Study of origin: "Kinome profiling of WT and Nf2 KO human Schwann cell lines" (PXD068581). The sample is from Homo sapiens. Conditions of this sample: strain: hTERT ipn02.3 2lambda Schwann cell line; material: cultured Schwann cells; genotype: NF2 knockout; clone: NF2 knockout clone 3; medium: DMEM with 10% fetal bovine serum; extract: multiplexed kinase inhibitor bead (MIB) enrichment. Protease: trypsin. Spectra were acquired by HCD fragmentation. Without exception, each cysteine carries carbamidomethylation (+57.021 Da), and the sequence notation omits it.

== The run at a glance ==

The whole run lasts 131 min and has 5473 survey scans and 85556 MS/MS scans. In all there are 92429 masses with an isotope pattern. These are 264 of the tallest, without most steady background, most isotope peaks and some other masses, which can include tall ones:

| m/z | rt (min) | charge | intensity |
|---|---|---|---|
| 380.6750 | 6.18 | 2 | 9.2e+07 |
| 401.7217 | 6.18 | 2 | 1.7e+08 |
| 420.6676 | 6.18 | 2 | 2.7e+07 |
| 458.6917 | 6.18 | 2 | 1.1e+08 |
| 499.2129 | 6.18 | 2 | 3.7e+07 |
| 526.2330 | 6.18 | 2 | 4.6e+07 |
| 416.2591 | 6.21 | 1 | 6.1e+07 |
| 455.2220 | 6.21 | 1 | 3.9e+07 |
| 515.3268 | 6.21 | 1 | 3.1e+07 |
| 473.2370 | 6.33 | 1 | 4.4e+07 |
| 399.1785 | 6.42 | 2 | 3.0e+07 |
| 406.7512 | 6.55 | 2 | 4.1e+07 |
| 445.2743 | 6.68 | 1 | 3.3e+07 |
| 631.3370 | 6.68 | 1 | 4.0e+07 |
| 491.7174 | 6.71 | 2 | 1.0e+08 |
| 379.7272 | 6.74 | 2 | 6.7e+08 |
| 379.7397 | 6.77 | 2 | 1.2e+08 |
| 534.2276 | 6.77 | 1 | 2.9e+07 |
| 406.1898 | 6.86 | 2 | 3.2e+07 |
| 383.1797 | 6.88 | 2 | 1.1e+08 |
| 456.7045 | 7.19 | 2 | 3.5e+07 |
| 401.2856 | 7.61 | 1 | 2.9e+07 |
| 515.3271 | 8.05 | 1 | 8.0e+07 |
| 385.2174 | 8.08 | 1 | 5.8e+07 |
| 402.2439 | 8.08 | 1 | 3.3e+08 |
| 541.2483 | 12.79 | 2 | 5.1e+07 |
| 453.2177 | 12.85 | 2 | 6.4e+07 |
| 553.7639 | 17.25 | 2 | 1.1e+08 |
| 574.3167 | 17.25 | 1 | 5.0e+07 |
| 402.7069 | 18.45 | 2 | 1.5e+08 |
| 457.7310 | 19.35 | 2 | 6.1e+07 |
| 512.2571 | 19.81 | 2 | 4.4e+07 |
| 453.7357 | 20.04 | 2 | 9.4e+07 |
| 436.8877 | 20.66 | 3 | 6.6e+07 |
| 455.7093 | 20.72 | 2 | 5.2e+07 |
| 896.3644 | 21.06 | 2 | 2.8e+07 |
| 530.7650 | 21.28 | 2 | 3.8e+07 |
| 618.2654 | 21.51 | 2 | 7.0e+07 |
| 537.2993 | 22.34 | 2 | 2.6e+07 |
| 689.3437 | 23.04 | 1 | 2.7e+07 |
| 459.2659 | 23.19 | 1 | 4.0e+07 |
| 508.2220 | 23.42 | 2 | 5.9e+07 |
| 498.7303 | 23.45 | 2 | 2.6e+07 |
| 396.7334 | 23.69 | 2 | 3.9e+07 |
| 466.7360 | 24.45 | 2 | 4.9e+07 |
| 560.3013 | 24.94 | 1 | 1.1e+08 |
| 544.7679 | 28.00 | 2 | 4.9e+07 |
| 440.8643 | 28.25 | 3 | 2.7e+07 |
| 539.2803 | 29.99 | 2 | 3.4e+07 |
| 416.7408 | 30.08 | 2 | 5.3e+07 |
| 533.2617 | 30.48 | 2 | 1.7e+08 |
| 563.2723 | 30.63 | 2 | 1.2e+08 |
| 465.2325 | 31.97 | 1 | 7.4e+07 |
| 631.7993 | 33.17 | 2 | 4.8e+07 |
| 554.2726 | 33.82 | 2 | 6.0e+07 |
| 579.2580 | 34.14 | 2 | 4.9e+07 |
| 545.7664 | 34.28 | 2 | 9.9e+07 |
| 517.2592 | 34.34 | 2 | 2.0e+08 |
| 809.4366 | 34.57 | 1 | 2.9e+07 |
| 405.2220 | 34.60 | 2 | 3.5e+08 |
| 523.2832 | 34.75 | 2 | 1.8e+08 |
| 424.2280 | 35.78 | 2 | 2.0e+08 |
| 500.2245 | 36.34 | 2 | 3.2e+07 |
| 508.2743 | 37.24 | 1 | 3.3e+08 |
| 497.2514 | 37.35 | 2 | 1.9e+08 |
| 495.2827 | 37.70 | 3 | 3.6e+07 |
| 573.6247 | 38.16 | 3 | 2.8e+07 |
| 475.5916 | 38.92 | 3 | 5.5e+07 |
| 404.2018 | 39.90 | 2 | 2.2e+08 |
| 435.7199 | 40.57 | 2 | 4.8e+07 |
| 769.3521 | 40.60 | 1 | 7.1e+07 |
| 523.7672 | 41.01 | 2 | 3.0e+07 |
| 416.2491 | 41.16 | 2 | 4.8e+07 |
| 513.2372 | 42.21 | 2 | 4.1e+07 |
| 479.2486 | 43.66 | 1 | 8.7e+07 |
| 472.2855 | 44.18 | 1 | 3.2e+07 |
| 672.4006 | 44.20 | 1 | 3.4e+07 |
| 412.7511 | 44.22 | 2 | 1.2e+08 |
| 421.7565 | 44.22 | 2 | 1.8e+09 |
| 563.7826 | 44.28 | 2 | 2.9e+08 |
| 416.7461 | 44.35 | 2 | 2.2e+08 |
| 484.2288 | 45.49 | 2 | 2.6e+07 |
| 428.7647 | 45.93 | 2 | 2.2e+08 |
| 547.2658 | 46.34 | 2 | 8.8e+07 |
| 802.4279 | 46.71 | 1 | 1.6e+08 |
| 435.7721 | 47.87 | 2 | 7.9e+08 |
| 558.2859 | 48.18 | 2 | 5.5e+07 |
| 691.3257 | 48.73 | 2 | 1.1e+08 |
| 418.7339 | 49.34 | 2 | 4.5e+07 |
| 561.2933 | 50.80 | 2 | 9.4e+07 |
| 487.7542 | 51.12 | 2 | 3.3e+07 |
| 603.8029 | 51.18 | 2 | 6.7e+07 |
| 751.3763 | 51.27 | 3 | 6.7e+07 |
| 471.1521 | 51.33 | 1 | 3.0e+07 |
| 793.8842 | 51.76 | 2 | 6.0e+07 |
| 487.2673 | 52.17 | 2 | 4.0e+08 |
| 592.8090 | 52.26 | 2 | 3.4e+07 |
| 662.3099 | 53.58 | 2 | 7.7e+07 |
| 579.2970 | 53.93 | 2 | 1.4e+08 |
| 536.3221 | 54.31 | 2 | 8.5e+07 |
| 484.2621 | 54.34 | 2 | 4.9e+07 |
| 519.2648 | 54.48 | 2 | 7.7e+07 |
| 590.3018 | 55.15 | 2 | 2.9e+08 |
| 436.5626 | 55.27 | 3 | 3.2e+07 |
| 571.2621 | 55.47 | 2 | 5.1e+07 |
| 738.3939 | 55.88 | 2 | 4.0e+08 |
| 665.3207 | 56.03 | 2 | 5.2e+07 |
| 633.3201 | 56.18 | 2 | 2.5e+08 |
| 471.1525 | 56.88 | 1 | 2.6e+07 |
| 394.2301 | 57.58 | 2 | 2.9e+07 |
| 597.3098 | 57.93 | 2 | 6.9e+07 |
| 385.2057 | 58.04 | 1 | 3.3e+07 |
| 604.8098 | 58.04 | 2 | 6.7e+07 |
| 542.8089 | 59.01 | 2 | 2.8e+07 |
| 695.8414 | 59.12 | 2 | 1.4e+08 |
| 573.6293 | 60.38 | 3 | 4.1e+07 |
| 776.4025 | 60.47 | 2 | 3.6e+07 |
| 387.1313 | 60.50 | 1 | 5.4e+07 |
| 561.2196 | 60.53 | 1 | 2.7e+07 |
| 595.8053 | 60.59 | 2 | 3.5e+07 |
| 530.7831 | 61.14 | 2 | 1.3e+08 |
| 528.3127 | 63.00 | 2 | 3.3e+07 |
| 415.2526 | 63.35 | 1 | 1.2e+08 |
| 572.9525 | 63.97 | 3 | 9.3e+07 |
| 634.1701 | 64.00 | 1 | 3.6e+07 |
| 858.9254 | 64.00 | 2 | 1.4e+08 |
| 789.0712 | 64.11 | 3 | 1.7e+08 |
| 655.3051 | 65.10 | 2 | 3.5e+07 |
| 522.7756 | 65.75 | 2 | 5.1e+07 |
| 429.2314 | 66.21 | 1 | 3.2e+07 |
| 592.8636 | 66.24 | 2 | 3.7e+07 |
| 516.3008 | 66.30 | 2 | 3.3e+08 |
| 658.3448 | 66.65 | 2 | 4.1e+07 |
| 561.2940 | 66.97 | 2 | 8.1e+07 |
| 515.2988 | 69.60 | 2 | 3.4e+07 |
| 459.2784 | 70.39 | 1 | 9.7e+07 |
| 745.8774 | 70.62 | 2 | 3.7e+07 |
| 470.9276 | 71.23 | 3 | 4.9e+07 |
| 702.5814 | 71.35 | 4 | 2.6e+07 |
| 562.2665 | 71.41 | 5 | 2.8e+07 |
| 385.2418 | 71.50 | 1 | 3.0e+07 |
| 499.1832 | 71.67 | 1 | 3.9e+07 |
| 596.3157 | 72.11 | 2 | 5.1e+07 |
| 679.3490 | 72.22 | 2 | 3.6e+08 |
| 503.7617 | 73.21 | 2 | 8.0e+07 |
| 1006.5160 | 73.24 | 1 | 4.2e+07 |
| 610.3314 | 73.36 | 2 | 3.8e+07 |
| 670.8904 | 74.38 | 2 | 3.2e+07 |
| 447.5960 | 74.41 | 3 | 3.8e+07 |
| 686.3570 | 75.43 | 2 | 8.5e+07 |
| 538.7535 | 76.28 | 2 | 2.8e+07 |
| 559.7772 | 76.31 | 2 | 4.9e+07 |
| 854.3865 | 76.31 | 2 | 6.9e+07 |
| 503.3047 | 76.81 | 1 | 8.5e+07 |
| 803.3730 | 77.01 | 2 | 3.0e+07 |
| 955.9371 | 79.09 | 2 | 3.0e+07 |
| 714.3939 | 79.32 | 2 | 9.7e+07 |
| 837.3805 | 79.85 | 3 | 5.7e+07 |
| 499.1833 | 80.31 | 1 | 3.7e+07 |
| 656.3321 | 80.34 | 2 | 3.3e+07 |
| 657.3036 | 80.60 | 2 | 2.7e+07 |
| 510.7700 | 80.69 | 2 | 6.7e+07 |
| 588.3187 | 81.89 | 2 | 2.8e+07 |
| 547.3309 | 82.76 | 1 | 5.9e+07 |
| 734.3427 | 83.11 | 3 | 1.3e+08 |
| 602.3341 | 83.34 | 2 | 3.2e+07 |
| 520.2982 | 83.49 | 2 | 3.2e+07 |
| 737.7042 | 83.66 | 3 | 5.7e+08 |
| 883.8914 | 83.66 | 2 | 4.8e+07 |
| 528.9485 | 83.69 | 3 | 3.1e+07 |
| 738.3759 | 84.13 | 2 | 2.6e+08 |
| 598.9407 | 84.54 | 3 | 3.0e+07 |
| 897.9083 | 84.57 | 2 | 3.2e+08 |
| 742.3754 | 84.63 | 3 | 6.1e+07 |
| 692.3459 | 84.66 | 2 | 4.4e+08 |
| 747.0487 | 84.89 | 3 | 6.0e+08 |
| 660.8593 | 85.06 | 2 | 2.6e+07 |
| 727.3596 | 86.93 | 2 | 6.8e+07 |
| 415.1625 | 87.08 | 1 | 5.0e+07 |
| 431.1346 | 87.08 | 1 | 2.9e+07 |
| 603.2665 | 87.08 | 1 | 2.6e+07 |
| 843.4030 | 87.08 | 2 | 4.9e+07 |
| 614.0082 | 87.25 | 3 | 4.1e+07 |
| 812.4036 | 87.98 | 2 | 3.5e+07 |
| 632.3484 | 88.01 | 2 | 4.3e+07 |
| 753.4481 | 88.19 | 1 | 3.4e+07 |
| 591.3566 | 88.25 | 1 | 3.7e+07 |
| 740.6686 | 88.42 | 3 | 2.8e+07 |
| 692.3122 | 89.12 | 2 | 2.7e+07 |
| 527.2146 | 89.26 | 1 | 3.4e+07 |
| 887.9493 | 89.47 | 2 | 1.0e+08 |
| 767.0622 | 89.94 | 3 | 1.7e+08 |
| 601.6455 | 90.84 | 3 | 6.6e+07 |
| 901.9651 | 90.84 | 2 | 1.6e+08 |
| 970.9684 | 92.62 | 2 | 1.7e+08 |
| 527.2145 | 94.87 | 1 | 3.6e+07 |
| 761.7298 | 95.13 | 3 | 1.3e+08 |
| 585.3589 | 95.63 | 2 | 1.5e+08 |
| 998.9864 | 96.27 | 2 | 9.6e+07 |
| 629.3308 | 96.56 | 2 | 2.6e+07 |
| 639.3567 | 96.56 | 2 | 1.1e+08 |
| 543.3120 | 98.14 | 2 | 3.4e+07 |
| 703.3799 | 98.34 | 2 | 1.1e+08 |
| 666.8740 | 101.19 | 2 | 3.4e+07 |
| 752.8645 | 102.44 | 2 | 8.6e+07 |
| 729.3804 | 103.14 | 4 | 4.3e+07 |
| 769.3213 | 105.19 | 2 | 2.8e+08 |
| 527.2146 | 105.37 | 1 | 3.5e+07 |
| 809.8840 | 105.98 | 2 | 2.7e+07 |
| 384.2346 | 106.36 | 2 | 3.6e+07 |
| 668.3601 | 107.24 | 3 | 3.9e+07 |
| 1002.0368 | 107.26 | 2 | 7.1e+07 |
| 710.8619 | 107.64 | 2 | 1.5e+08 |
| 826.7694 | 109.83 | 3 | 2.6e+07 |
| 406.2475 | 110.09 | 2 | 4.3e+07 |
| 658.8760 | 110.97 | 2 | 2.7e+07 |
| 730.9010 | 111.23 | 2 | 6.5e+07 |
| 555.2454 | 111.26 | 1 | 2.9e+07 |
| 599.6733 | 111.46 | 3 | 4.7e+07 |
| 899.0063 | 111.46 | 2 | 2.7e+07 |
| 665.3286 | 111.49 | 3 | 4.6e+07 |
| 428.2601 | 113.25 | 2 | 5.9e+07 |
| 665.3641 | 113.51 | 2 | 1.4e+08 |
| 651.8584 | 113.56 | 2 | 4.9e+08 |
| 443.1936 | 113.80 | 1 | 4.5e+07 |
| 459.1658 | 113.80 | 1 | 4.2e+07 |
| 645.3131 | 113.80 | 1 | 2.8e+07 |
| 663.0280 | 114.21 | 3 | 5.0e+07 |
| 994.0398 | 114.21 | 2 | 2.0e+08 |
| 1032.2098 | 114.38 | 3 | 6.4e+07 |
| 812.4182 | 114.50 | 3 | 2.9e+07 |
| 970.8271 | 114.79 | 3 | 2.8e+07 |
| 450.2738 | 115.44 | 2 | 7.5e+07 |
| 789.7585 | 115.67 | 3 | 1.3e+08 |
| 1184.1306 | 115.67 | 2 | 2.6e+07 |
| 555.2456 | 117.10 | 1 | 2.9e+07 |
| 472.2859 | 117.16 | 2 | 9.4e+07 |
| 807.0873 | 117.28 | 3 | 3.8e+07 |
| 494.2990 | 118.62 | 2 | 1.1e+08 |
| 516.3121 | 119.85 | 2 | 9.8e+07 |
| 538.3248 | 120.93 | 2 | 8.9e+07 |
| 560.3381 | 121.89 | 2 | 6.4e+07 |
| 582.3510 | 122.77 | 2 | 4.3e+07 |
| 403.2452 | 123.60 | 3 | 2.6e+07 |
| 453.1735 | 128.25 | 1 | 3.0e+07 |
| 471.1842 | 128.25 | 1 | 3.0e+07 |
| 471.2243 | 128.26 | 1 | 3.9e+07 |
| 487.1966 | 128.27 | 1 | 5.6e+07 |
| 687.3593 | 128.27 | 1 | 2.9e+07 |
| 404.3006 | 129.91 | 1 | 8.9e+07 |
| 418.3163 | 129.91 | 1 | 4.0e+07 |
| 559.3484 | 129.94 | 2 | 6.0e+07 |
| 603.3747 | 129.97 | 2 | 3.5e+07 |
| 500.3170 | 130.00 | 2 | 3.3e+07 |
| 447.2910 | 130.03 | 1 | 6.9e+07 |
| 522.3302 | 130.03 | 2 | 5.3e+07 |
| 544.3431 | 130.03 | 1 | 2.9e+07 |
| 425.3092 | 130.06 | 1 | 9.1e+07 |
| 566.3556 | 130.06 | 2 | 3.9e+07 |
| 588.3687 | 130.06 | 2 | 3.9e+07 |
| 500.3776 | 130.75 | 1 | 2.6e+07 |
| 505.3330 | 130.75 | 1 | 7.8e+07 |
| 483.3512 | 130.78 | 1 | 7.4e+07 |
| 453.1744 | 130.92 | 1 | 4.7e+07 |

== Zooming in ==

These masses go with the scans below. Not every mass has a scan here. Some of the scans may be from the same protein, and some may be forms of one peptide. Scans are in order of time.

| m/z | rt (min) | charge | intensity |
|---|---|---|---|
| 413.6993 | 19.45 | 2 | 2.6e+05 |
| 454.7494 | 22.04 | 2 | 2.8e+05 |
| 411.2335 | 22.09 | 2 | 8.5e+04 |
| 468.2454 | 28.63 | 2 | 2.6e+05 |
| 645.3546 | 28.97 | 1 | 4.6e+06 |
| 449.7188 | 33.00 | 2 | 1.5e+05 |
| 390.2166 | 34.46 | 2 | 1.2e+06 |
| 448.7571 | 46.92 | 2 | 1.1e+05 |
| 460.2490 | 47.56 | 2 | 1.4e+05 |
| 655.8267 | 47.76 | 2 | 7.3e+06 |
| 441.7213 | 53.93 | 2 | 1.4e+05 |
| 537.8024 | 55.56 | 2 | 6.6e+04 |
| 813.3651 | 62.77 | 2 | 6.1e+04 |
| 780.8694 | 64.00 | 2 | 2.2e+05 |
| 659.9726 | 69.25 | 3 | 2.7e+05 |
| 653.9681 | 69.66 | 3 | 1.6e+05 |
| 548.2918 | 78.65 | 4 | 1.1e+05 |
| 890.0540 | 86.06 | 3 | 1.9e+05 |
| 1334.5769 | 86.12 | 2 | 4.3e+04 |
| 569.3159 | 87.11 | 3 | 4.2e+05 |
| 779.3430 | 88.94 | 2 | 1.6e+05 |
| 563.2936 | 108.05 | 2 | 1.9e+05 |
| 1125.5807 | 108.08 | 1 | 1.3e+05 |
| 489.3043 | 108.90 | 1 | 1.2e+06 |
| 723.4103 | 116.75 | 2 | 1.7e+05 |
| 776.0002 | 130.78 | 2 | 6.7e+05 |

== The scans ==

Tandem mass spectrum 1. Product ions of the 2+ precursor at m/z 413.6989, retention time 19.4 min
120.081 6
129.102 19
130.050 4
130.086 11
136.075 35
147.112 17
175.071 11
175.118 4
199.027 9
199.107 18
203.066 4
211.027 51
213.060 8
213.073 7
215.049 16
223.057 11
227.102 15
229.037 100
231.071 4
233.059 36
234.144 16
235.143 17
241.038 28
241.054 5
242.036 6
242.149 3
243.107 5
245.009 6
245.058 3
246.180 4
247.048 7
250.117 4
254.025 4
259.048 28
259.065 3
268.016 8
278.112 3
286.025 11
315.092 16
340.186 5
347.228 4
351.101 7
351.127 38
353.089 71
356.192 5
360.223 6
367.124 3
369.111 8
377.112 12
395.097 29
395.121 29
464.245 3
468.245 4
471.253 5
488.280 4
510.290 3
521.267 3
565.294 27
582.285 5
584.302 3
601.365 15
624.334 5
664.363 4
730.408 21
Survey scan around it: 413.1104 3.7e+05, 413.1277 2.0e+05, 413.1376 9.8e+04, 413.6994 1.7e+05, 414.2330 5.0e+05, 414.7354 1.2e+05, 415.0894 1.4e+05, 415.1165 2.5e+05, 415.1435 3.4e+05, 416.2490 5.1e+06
ID: DSNYISK
Estimated confidence: 90%
From: Platelet-derived growth factor receptor beta (PDGFRB, P09619)
Peak assignments:
y1-H2O: 129.10
y1-NH3: 130.09
immonium Y: 136.08
y1: 147.11
a2: 175.07
b2: 203.07
y2: 234.14
y3: 347.23
y4: 510.29
y5: 624.33

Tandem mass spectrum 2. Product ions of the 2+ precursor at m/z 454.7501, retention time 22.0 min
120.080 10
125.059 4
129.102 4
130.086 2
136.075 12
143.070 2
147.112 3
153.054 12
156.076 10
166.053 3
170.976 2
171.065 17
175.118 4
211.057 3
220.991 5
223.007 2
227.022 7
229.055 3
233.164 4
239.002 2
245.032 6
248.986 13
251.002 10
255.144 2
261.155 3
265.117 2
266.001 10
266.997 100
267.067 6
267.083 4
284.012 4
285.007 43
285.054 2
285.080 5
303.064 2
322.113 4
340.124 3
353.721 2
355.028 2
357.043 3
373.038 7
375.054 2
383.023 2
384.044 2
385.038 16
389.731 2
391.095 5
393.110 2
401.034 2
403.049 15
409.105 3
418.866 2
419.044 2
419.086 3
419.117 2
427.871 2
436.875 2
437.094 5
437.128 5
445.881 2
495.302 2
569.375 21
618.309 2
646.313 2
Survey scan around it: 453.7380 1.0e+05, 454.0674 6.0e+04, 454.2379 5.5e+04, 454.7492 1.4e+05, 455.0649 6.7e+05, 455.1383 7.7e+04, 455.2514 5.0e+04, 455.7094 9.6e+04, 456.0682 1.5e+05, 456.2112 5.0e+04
ID: SDHPAILR
Estimated confidence: 90%
From: Platelet-derived growth factor receptor beta (PDGFRB, P09619)
Peak assignments:
y1: 175.12
b3-H2O: 322.11
b3: 340.12
y6²⁺: 353.72
y5: 569.38

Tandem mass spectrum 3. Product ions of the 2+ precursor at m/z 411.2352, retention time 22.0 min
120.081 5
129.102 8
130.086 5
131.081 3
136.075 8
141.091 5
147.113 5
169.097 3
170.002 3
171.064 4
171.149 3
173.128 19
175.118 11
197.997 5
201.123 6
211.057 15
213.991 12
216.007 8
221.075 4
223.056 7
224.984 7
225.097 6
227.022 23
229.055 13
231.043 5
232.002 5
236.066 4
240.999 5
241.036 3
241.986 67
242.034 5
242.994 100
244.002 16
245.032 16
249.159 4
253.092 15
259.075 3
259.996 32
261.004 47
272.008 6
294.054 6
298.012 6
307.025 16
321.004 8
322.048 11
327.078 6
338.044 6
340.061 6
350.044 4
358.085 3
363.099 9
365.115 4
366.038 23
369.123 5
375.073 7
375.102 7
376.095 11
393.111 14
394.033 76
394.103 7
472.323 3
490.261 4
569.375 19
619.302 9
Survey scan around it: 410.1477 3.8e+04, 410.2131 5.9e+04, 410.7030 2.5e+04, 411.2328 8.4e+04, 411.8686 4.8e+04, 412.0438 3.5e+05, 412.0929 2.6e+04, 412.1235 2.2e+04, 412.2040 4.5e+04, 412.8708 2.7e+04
ID: DHPAILR
Estimated confidence: 35%
From: Platelet-derived growth factor receptor beta (PDGFRB, P09619), if the peptide is right
Peak assignments:
y1: 175.12
a2: 225.10
b2: 253.09
y4: 472.32
y5: 569.38

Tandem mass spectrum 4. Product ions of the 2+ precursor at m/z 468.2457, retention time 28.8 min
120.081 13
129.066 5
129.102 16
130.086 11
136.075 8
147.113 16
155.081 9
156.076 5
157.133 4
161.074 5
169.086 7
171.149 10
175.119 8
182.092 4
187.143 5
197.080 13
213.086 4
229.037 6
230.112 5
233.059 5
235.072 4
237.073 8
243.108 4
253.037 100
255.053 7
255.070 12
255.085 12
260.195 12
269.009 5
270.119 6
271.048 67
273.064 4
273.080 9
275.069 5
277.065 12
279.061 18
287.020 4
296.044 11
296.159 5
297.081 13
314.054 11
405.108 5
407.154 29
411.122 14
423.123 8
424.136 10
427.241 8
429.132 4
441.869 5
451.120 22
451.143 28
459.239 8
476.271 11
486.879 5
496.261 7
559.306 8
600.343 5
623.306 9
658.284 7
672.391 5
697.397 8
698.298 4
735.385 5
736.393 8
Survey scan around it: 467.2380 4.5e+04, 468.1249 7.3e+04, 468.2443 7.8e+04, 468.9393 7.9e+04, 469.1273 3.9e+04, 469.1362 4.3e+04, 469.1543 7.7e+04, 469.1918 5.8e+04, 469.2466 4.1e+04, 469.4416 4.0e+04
ID: QALM[Oxidation]SELK
Estimated confidence: 90%
From: Platelet-derived growth factor receptor beta (PDGFRB, P09619) (or a close relative)
Peak assignments:
y1-H2O: 129.10
y1-NH3: 130.09
y1: 147.11
b2-H2O: 182.09
y2: 260.20
b3-NH3: 296.16
parent-H2O²⁺: 459.24
y4: 476.27
y5-CH4SO: 559.31
y5: 623.31
b6-H2O: 658.28
y6-CH4SO: 672.39
y6: 736.39

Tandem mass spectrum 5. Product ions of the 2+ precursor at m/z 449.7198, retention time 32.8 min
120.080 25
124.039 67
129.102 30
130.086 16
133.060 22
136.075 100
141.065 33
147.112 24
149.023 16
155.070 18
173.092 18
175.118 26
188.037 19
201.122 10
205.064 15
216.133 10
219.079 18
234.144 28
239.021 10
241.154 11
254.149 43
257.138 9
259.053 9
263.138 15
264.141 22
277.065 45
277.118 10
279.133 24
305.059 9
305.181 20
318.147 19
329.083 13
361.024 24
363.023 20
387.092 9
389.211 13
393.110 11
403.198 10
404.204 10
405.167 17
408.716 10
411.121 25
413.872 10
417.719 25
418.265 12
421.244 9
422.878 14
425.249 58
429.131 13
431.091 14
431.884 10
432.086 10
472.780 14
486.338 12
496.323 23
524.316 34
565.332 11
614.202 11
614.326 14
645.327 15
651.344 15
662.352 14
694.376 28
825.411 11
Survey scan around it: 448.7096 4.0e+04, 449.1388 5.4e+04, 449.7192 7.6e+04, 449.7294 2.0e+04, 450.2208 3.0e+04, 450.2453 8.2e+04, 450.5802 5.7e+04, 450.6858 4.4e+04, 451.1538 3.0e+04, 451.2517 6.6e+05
ID: GM[Oxidation]EFLASK
Estimated confidence: 99%
From: Platelet-derived growth factor receptor beta (PDGFRB, P09619) (or a close relative)
Peak assignments:
immonium F: 120.08
y1-H2O: 129.10
y1-NH3: 130.09
b2-CH4SO: 141.07
y1: 147.11
y4-NH3²⁺: 201.12
b2: 205.06
y2-H2O: 216.13
y2: 234.14
y3: 305.18
parent-CH4SO²⁺: 417.72
y4: 418.27
y5: 565.33
y6: 694.38

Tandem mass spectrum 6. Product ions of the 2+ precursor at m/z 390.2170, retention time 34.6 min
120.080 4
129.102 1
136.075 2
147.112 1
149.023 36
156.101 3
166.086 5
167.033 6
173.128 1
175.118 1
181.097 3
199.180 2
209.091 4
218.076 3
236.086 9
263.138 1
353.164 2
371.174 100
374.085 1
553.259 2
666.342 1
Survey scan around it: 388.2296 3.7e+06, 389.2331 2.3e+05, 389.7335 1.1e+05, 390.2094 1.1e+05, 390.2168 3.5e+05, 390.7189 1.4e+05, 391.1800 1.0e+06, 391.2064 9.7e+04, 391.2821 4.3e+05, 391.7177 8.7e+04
ID: LLGEGYK
Estimated confidence: 90%
From: Platelet-derived growth factor receptor beta (PDGFRB, P09619)
Peak assignments:
y1-H2O: 129.10
immonium Y: 136.08
y1: 147.11
a2: 199.18
y5: 553.26
y6: 666.34

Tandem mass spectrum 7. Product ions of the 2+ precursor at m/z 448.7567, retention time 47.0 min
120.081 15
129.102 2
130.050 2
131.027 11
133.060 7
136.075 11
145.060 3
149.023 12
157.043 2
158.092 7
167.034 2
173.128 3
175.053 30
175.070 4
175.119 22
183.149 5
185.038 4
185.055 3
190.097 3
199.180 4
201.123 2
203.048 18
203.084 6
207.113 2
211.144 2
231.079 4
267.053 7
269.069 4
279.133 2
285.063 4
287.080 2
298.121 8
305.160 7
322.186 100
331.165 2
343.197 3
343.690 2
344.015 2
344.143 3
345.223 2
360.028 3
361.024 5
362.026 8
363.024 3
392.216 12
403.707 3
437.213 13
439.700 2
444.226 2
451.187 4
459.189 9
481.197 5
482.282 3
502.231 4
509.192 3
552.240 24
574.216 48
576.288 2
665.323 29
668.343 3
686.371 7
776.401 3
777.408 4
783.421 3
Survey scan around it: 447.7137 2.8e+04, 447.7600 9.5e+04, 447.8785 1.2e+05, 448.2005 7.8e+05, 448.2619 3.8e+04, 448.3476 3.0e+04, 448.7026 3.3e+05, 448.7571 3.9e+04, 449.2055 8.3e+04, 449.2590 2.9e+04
ID: LPGFHGLR
Estimated confidence: 98%
From: Platelet-derived growth factor receptor beta (PDGFRB, P09619)
Peak assignments:
immonium F: 120.08
y1-NH3: 158.09
y1: 175.12
a2: 183.15
b2: 211.14
b6²⁺: 305.16
y6²⁺: 343.69
y3: 345.22
y7²⁺: 392.22
y4: 482.28
y6: 686.37
y7: 783.42

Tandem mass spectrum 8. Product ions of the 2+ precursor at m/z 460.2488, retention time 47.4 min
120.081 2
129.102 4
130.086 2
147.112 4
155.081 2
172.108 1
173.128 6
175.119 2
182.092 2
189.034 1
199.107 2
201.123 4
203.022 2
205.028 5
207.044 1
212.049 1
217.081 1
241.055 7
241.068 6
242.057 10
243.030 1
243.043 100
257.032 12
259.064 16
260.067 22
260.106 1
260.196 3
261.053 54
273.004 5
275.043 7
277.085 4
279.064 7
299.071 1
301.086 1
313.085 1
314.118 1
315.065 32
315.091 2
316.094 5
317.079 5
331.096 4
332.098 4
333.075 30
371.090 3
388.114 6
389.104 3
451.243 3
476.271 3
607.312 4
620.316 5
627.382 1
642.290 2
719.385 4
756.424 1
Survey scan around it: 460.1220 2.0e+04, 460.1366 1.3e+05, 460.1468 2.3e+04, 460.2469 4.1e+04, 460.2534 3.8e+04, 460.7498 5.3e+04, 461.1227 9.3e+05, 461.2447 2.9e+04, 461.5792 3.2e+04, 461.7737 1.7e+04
Compared with scan 4, this peptide measures about 15.99 Da lighter. Shared peaks include that scan's y1, y2 and y4. Moved by the same mass: scan 4's y5 to 607.31.
ID: QALMSELK
Estimated confidence: 90%
From: Platelet-derived growth factor receptor beta (PDGFRB, P09619) (or a close relative)
Peak assignments:
y1-H2O: 129.10
y1-NH3: 130.09
y1: 147.11
a2: 172.11
b2-H2O: 182.09
y2: 260.20
parent-H2O²⁺: 451.24
y4: 476.27
y5: 607.31
b6-H2O: 642.29

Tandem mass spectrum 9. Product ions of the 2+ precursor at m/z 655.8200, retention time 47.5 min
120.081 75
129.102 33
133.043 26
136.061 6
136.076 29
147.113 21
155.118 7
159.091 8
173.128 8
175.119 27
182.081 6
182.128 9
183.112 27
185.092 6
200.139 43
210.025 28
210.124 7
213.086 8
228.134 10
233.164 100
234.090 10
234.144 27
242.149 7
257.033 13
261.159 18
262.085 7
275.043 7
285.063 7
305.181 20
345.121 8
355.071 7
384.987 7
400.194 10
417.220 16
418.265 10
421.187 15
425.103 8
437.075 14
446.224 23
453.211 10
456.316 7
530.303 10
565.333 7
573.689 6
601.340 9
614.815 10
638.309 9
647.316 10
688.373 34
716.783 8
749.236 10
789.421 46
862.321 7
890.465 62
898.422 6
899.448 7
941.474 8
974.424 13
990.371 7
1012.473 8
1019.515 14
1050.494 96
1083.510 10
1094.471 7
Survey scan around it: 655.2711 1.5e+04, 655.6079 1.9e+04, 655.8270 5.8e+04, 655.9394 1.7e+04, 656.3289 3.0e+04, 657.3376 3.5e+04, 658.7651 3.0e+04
Against scan 5, the neutral mass is about 412.20 Da heavier. The peaks in common include scan 5's y1, y2, y3, y4 and y5.
ID: QVANGM[Oxidation]EFLASK
Estimated confidence: 95%
From: Platelet-derived growth factor receptor beta (PDGFRB, P09619)
Peak assignments:
immonium F: 120.08
y1-H2O: 129.10
y1: 147.11
a2: 200.14
b2-H2O: 210.12
b2: 228.13
y2: 234.14
y3: 305.18
y4: 418.27
b5-NH3: 453.21
y5: 565.33
y8: 898.42
y9: 1012.47
y10-CH4SO: 1019.52
y10: 1083.51

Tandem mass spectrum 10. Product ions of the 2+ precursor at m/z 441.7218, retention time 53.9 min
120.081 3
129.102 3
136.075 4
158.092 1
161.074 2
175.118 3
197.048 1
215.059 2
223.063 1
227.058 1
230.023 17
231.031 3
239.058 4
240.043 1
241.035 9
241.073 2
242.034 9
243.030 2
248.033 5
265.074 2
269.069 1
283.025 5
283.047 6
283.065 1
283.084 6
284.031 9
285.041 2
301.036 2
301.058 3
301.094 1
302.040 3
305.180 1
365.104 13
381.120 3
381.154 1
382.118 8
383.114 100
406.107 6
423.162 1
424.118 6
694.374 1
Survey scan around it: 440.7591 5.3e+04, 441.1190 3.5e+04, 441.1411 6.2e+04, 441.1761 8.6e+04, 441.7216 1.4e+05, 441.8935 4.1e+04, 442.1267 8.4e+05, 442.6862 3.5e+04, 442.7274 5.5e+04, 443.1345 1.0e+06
ID: GMEFLASK
Estimated confidence: 90%
From: Platelet-derived growth factor receptor beta (PDGFRB, P09619) (or a close relative)
Peak assignments:
immonium F: 120.08
y1-H2O: 129.10
a2: 161.07
y3: 305.18
y6: 694.37

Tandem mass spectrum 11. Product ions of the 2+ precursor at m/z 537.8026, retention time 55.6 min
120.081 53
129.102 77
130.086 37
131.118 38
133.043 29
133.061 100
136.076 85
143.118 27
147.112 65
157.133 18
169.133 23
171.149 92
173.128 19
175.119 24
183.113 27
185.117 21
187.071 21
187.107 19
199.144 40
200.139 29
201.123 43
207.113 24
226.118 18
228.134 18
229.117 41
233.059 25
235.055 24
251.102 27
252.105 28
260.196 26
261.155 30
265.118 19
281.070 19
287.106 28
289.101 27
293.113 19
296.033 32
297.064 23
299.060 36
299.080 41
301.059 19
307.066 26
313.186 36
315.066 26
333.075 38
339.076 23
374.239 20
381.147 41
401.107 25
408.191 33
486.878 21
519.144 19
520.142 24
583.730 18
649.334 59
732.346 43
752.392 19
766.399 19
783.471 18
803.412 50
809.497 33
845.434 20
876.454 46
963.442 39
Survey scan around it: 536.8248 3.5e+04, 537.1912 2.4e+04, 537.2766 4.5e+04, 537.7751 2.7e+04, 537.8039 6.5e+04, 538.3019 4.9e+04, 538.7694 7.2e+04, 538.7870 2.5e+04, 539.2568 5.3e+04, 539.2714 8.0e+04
ID: VVNLLGACTK
Estimated confidence: 98%
From: Platelet-derived growth factor receptor beta (PDGFRB, P09619) (or a close relative)
Peak assignments:
y1-H2O: 129.10
y1-NH3: 130.09
immonium C(cam): 133.04
y1: 147.11
a2: 171.15
b2: 199.14
b3: 313.19
y3: 408.19
y6: 649.33
y8: 876.45

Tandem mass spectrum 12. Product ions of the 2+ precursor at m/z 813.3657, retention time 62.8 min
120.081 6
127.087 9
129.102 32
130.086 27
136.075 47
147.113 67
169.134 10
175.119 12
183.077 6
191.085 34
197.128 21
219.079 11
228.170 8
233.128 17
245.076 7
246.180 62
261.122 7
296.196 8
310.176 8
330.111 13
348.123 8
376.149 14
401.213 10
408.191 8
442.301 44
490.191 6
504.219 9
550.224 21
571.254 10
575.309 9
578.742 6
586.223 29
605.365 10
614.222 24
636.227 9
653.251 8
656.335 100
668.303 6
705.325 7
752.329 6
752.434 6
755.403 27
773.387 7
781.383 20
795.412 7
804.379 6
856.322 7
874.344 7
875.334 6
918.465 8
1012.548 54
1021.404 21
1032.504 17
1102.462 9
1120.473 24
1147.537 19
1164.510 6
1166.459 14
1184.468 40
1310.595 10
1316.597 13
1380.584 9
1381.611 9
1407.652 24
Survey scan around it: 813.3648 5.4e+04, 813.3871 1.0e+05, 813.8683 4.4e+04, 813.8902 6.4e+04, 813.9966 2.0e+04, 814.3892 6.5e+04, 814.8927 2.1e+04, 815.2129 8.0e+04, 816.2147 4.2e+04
ID: M[Oxidation]APYDNYVPSAPER
Estimated confidence: 99%
From: Platelet-derived growth factor receptor beta (PDGFRB, P09619)
Peak assignments:
immonium Y: 136.08
y1: 175.12
a2: 191.09
b2: 219.08
int(PYD): 376.15
y3: 401.21
int(PYDN): 490.19
int(PYDNY): 653.25
y6: 656.34
y7: 755.40
y8: 918.47
y9: 1032.50
y10: 1147.54
y11: 1310.60
y12: 1407.65

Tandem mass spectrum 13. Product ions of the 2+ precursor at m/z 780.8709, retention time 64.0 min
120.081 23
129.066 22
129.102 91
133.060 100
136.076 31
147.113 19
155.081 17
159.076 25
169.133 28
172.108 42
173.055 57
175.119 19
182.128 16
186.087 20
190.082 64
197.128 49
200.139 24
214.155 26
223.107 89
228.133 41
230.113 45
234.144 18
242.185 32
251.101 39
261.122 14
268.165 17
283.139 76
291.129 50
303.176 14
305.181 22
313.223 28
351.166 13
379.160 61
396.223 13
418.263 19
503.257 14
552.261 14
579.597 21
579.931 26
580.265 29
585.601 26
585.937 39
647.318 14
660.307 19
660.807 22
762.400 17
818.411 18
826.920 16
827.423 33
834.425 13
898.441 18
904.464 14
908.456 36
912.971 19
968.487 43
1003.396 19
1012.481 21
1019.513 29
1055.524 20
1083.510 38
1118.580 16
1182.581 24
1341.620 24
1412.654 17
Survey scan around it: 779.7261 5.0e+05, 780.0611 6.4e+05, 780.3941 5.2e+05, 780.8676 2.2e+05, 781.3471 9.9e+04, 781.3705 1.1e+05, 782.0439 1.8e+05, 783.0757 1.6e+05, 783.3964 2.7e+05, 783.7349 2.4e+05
Compared with scan 9, this peptide measures about 250.10 Da heavier. Recurring here: scan 9's y1, y2, y3, y4, y8, y9 and y10.
ID: SYQVANGM[Oxidation]EFLASK
Estimated confidence: 99%
From: Platelet-derived growth factor receptor beta (PDGFRB, P09619)
Peak assignments:
immonium F: 120.08
y1-H2O: 129.10
immonium Y: 136.08
y1: 147.11
a2: 223.11
y2: 234.14
b2: 251.10
y3: 305.18
a3: 351.17
b3: 379.16
y4: 418.26
y8: 898.44
y9: 1012.48
y10-CH4SO: 1019.51
y10: 1083.51
y11-CH4SO: 1118.58
y11: 1182.58

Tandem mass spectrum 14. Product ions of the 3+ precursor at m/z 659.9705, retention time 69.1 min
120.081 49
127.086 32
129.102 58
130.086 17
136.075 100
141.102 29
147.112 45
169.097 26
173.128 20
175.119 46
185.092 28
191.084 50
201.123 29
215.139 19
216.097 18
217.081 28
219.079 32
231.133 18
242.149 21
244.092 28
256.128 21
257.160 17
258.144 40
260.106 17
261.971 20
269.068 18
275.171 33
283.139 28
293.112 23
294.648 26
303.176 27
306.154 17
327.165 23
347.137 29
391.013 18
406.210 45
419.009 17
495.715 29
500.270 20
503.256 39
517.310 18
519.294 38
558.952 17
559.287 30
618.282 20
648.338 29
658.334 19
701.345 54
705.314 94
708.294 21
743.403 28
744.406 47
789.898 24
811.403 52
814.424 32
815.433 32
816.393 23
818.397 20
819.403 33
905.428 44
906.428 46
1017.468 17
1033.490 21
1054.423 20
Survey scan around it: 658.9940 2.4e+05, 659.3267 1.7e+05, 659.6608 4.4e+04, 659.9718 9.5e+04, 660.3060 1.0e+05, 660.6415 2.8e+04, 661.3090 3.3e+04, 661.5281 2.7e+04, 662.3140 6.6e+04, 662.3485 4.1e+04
ID: M[Oxidation]AQPAHASDEIYEIMQK
Estimated confidence: 99%
From: Platelet-derived growth factor receptor beta (PDGFRB, P09619)
Peak assignments:
y1-H2O: 129.10
y1-NH3: 130.09
immonium Y: 136.08
y1: 147.11
a2: 191.08
b2: 219.08
y2-H2O: 257.16
y2-NH3: 258.14
y2: 275.17
b3-CH4SO: 283.14
int(PAH): 306.15
b3: 347.14
y3: 406.21
y4: 519.29
y5: 648.34
b7-H2O: 705.31
y6: 811.40
y14²⁺: 816.39
b10: 1054.42

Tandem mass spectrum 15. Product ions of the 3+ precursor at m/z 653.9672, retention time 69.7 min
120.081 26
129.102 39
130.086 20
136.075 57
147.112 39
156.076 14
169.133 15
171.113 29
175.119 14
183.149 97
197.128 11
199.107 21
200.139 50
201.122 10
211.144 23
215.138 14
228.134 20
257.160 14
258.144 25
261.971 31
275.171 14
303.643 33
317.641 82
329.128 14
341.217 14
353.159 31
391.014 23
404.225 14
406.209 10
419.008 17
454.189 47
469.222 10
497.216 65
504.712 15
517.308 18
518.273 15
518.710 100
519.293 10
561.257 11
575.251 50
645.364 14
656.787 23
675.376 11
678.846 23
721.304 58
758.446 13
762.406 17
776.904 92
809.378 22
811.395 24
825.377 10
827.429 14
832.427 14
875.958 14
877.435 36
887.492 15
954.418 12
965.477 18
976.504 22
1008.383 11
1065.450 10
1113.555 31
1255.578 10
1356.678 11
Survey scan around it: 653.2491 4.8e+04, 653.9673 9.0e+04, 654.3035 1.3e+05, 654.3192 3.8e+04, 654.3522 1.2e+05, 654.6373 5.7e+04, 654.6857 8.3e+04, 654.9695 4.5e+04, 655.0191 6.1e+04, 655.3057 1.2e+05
ID: unassigned

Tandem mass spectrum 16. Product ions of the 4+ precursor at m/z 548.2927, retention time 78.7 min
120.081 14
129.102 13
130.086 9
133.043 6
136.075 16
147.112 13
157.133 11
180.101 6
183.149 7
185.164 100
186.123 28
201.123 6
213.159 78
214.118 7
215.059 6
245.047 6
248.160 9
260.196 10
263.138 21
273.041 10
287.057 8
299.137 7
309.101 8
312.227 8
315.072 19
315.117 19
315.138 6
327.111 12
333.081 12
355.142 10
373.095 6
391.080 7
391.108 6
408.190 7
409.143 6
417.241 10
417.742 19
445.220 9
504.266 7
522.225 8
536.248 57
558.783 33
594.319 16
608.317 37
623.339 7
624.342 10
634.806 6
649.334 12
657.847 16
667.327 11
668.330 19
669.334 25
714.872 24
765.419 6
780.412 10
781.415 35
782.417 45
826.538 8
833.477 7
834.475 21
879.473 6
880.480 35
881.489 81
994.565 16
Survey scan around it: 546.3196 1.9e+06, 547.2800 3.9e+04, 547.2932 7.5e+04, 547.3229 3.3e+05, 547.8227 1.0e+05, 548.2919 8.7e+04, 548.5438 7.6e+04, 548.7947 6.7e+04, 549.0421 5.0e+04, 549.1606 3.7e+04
Relative to scan 11, the neutral mass is about 1115.55 Da heavier. The peaks in common include scan 11's y1, y3 and y6.
ID: IM[Oxidation]SHLGPHLNVVNLLGACTK
Estimated confidence: 98%
From: Platelet-derived growth factor receptor beta (PDGFRB, P09619)
Peak assignments:
y1-H2O: 129.10
y1-NH3: 130.09
immonium C(cam): 133.04
y1: 147.11
y2: 248.16
y3: 408.19
b8²⁺: 445.22
y5: 536.25
b10²⁺: 558.78
b11²⁺: 608.32
y6: 649.33
b12²⁺: 657.85
b13²⁺: 714.87

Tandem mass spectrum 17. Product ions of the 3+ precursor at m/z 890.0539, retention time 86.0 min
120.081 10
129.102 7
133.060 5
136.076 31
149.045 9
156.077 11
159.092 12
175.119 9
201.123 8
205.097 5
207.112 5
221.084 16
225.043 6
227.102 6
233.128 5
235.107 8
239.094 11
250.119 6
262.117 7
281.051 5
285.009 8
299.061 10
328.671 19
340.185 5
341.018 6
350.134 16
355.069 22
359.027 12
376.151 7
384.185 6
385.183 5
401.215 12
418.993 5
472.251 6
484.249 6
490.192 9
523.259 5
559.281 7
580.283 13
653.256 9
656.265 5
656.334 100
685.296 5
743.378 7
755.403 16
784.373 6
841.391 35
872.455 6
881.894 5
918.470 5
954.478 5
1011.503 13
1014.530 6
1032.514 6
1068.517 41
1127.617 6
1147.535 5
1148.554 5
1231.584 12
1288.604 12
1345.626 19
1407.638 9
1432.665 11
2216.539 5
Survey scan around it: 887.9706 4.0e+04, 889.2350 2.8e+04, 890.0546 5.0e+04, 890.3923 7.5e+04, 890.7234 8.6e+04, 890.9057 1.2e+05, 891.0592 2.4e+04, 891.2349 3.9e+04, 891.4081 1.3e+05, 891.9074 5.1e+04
Relative to scan 12, the neutral mass is about 1042.42 Da heavier. The peaks in common include that scan's y1, y3, y6, y7, y8, y9, y10 and y12.
ID: YADIESSNYM[Oxidation]APYDNYVPSAPER
Estimated confidence: 99%
From: Platelet-derived growth factor receptor beta (PDGFRB, P09619)
Peak assignments:
immonium Y: 136.08
y1: 175.12
a2: 207.11
b2: 235.11
y6²⁺: 328.67
b3: 350.13
int(PYD): 376.15
y3-NH3: 384.19
y3: 401.22
y4: 472.25
int(PYDN): 490.19
y5: 559.28
int(PYDNY): 653.26
y6: 656.33
y7: 755.40
y8: 918.47
y9: 1032.51
y10: 1147.54
y12: 1407.64

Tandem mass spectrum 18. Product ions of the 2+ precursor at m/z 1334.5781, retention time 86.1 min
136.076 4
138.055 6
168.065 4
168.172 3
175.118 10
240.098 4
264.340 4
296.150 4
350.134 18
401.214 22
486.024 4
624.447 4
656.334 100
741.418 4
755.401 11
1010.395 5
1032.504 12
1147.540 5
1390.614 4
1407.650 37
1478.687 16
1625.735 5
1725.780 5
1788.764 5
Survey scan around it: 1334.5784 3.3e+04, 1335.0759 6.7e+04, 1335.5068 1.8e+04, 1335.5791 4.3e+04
Same neutral mass as scan 17, in a different charge state and at about the same time. Recurring here: scan 17's b3, y1, y3, y6, y7, y9, y10 and y12.
ID: YADIESSNYM[Oxidation]APYDNYVPSAPER
Estimated confidence: 99%
From: Platelet-derived growth factor receptor beta (PDGFRB, P09619)
Peak assignments:
immonium Y: 136.08
y1: 175.12
b3: 350.13
y3: 401.21
y6: 656.33
y7: 755.40
y9: 1032.50
y10: 1147.54
y12-NH3: 1390.61
y12: 1407.65
y13: 1478.69
y14: 1625.74

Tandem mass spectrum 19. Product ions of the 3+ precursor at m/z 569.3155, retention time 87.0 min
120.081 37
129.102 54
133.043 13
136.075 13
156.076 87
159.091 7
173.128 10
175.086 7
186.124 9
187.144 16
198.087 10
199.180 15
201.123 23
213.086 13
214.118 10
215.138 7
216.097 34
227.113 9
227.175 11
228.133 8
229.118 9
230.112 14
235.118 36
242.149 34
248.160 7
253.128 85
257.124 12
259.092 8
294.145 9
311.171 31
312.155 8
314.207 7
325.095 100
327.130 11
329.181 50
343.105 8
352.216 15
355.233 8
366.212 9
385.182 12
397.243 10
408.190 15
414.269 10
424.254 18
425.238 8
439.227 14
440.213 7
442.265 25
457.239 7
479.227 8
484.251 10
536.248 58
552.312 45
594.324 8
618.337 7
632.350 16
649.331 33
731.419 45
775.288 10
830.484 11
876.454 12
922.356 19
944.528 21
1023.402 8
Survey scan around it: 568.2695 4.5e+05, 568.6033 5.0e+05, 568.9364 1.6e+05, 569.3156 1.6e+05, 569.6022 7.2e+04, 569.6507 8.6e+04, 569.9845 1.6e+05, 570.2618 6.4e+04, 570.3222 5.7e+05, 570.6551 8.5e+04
Relative to scan 11, the neutral mass is about 631.33 Da heavier. Recurring here: scan 11's y3, y6 and y8. Shifted by that mass: that scan's b2 to 830.48 (b8 here), b3 to 944.53 (b9 here).
ID: LGPHLNVVNLLGACTK
Estimated confidence: 99%
From: Platelet-derived growth factor receptor beta (PDGFRB, P09619)
Peak assignments:
y1-H2O: 129.10
immonium C(cam): 133.04
y2: 248.16
b7²⁺: 366.21
y3: 408.19
y4: 479.23
y5: 536.25
b6: 632.35
y6: 649.33
b7: 731.42
b8: 830.48
y8: 876.45
b9: 944.53

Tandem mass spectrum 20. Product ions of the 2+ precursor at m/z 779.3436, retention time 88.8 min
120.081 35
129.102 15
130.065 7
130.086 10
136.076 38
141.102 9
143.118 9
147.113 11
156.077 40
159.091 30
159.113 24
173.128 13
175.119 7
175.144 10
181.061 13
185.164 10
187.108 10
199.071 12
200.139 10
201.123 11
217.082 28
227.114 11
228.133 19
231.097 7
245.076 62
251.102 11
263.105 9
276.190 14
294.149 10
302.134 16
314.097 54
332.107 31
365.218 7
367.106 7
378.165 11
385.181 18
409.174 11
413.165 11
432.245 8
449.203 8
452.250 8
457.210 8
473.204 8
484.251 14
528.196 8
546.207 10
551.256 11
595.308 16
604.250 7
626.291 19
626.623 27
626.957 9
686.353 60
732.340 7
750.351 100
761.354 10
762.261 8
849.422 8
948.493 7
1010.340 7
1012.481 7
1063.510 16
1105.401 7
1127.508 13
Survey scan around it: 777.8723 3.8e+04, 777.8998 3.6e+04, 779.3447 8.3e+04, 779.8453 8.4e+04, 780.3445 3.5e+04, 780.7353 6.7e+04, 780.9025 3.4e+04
ID: DESVDYVPMLDM[Oxidation]K
Estimated confidence: 99%
From: Platelet-derived growth factor receptor beta (PDGFRB, P09619)
Peak assignments:
y1-H2O: 129.10
y1-NH3: 130.09
immonium Y: 136.08
y1: 147.11
a2: 217.08
b2: 245.08
y2: 294.15
int(SVD): 302.13
b3-H2O: 314.10
b3: 332.11
int(VDY): 378.17
y3: 409.17
b4-H2O: 413.17
int(PMLD): 457.21
b5-H2O: 528.20
b5: 546.21
int(PMLDM[Oxidation]): 604.25
y6-CH4SO: 686.35
y6-H2O: 732.34
y6: 750.35
y7: 849.42
y8: 1012.48
y9-CH4SO: 1063.51
y9: 1127.51

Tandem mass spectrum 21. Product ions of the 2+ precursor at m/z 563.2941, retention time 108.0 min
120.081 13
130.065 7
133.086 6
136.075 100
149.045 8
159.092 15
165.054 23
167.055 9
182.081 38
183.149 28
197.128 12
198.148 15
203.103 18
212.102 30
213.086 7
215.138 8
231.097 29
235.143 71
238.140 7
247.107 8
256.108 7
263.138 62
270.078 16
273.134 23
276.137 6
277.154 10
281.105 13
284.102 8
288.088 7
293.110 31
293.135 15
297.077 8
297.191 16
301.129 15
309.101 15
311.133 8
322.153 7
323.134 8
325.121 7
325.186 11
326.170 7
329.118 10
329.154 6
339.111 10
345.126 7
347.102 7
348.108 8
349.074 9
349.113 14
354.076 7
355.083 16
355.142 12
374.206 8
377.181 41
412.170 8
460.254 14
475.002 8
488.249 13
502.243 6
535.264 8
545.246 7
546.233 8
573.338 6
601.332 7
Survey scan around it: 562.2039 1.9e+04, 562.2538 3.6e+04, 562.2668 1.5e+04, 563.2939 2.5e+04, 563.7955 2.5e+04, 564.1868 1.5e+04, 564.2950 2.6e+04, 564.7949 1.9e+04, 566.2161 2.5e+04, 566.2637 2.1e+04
ID: GGPIYIITEY
Estimated confidence: 99%
From: Platelet-derived growth factor receptor beta (PDGFRB, P09619)
Peak assignments:
immonium Y: 136.08
y1: 182.08
b3: 212.10
y2-H2O: 293.11
a4: 297.19
b4: 325.19
int(PIY): 374.21
y3: 412.17
a5: 460.25
b5: 488.25
a6: 573.34
b6: 601.33

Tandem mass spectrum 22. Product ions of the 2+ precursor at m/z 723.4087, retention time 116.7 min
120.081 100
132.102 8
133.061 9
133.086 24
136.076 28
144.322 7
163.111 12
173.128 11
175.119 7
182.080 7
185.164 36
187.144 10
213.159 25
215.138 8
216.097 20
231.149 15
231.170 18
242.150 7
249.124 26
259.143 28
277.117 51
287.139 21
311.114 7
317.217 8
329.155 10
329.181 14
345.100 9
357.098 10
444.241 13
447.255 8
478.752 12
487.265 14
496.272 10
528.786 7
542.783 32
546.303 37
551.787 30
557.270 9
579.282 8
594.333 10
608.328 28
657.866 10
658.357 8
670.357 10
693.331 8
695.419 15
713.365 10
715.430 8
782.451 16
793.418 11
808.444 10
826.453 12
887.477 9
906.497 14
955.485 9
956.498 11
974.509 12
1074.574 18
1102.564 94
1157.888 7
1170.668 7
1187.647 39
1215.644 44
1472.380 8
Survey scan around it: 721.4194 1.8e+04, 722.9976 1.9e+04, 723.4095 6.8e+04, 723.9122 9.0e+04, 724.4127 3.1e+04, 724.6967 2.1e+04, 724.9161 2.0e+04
ID: FEIRPPFSQLVL
Estimated confidence: 99%
From: Platelet-derived growth factor receptor beta (PDGFRB, P09619)
Peak assignments:
immonium F: 120.08
y1: 132.10
y2-H2O: 213.16
int(SQ): 216.10
y2: 231.17
int(QL): 242.15
a2: 249.12
b2: 277.12
int(SQL): 329.18
b7²⁺: 444.24
b8-H2O²⁺: 478.75
b9-H2O²⁺: 542.78
b4: 546.30
b9²⁺: 551.79
int(PPFSQ): 557.27
b10²⁺: 608.33
b11²⁺: 657.87
int(PPFSQL): 670.36
b7: 887.48
b8-H2O: 956.50
b8: 974.51
a9: 1074.57
b9: 1102.56
a10: 1187.65
b10: 1215.64

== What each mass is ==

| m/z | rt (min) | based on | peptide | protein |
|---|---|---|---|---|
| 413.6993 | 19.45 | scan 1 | DSNYISK | PDGFRB |
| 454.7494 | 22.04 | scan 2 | SDHPAILR | PDGFRB |
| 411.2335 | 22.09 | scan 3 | DHPAILR (only a guess) | PDGFRB, if the peptide is right |
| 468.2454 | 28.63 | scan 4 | QALM[Oxidation]SELK | PDGFRB (or a close relative) |
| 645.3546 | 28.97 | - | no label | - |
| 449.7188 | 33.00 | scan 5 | GM[Oxidation]EFLASK | PDGFRB (or a close relative) |
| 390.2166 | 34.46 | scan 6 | LLGEGYK | PDGFRB |
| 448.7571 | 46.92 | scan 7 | LPGFHGLR | PDGFRB |
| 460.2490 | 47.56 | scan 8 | QALMSELK | PDGFRB (or a close relative) |
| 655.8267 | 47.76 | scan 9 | QVANGM[Oxidation]EFLASK | PDGFRB |
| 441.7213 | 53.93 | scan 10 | GMEFLASK | PDGFRB (or a close relative) |
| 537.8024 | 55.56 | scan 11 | VVNLLGACTK | PDGFRB (or a close relative) |
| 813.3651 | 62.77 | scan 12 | M[Oxidation]APYDNYVPSAPER | PDGFRB |
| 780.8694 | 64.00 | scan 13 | SYQVANGM[Oxidation]EFLASK | PDGFRB |
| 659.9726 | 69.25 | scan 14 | M[Oxidation]AQPAHASDEIYEIMQK | PDGFRB |
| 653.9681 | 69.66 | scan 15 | no label | - |
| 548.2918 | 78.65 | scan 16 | IM[Oxidation]SHLGPHLNVVNLLGACTK | PDGFRB |
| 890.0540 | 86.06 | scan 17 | YADIESSNYM[Oxidation]APYDNYVPSAPER | PDGFRB |
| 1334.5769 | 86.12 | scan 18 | YADIESSNYM[Oxidation]APYDNYVPSAPER | PDGFRB |
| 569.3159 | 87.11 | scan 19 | LGPHLNVVNLLGACTK | PDGFRB |
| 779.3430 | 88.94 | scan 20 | DESVDYVPMLDM[Oxidation]K | PDGFRB |
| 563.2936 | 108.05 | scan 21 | GGPIYIITEY | PDGFRB |
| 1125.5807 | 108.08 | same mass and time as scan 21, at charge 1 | GGPIYIITEY | PDGFRB |
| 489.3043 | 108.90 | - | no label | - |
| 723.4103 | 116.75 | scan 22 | FEIRPPFSQLVL | PDGFRB |
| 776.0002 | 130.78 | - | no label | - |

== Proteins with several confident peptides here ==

- Scans 1, 2, 4, 5, 6, 7, 8, 9, 10, 11, 12, 13, 14, 16, 17, 18, 19, 20, 21 and 22: 17 peptides of Platelet-derived growth factor receptor beta (PDGFRB, P09619). These scans cover residues 646-683, 746-758, 763-785, 807-820, 854-860, 923-939, 945-956, 961-967, 980-987 and 992-999 of its 1106 residues. 3 of the peptides could also come from a close relative. Scan 3 may belong here too.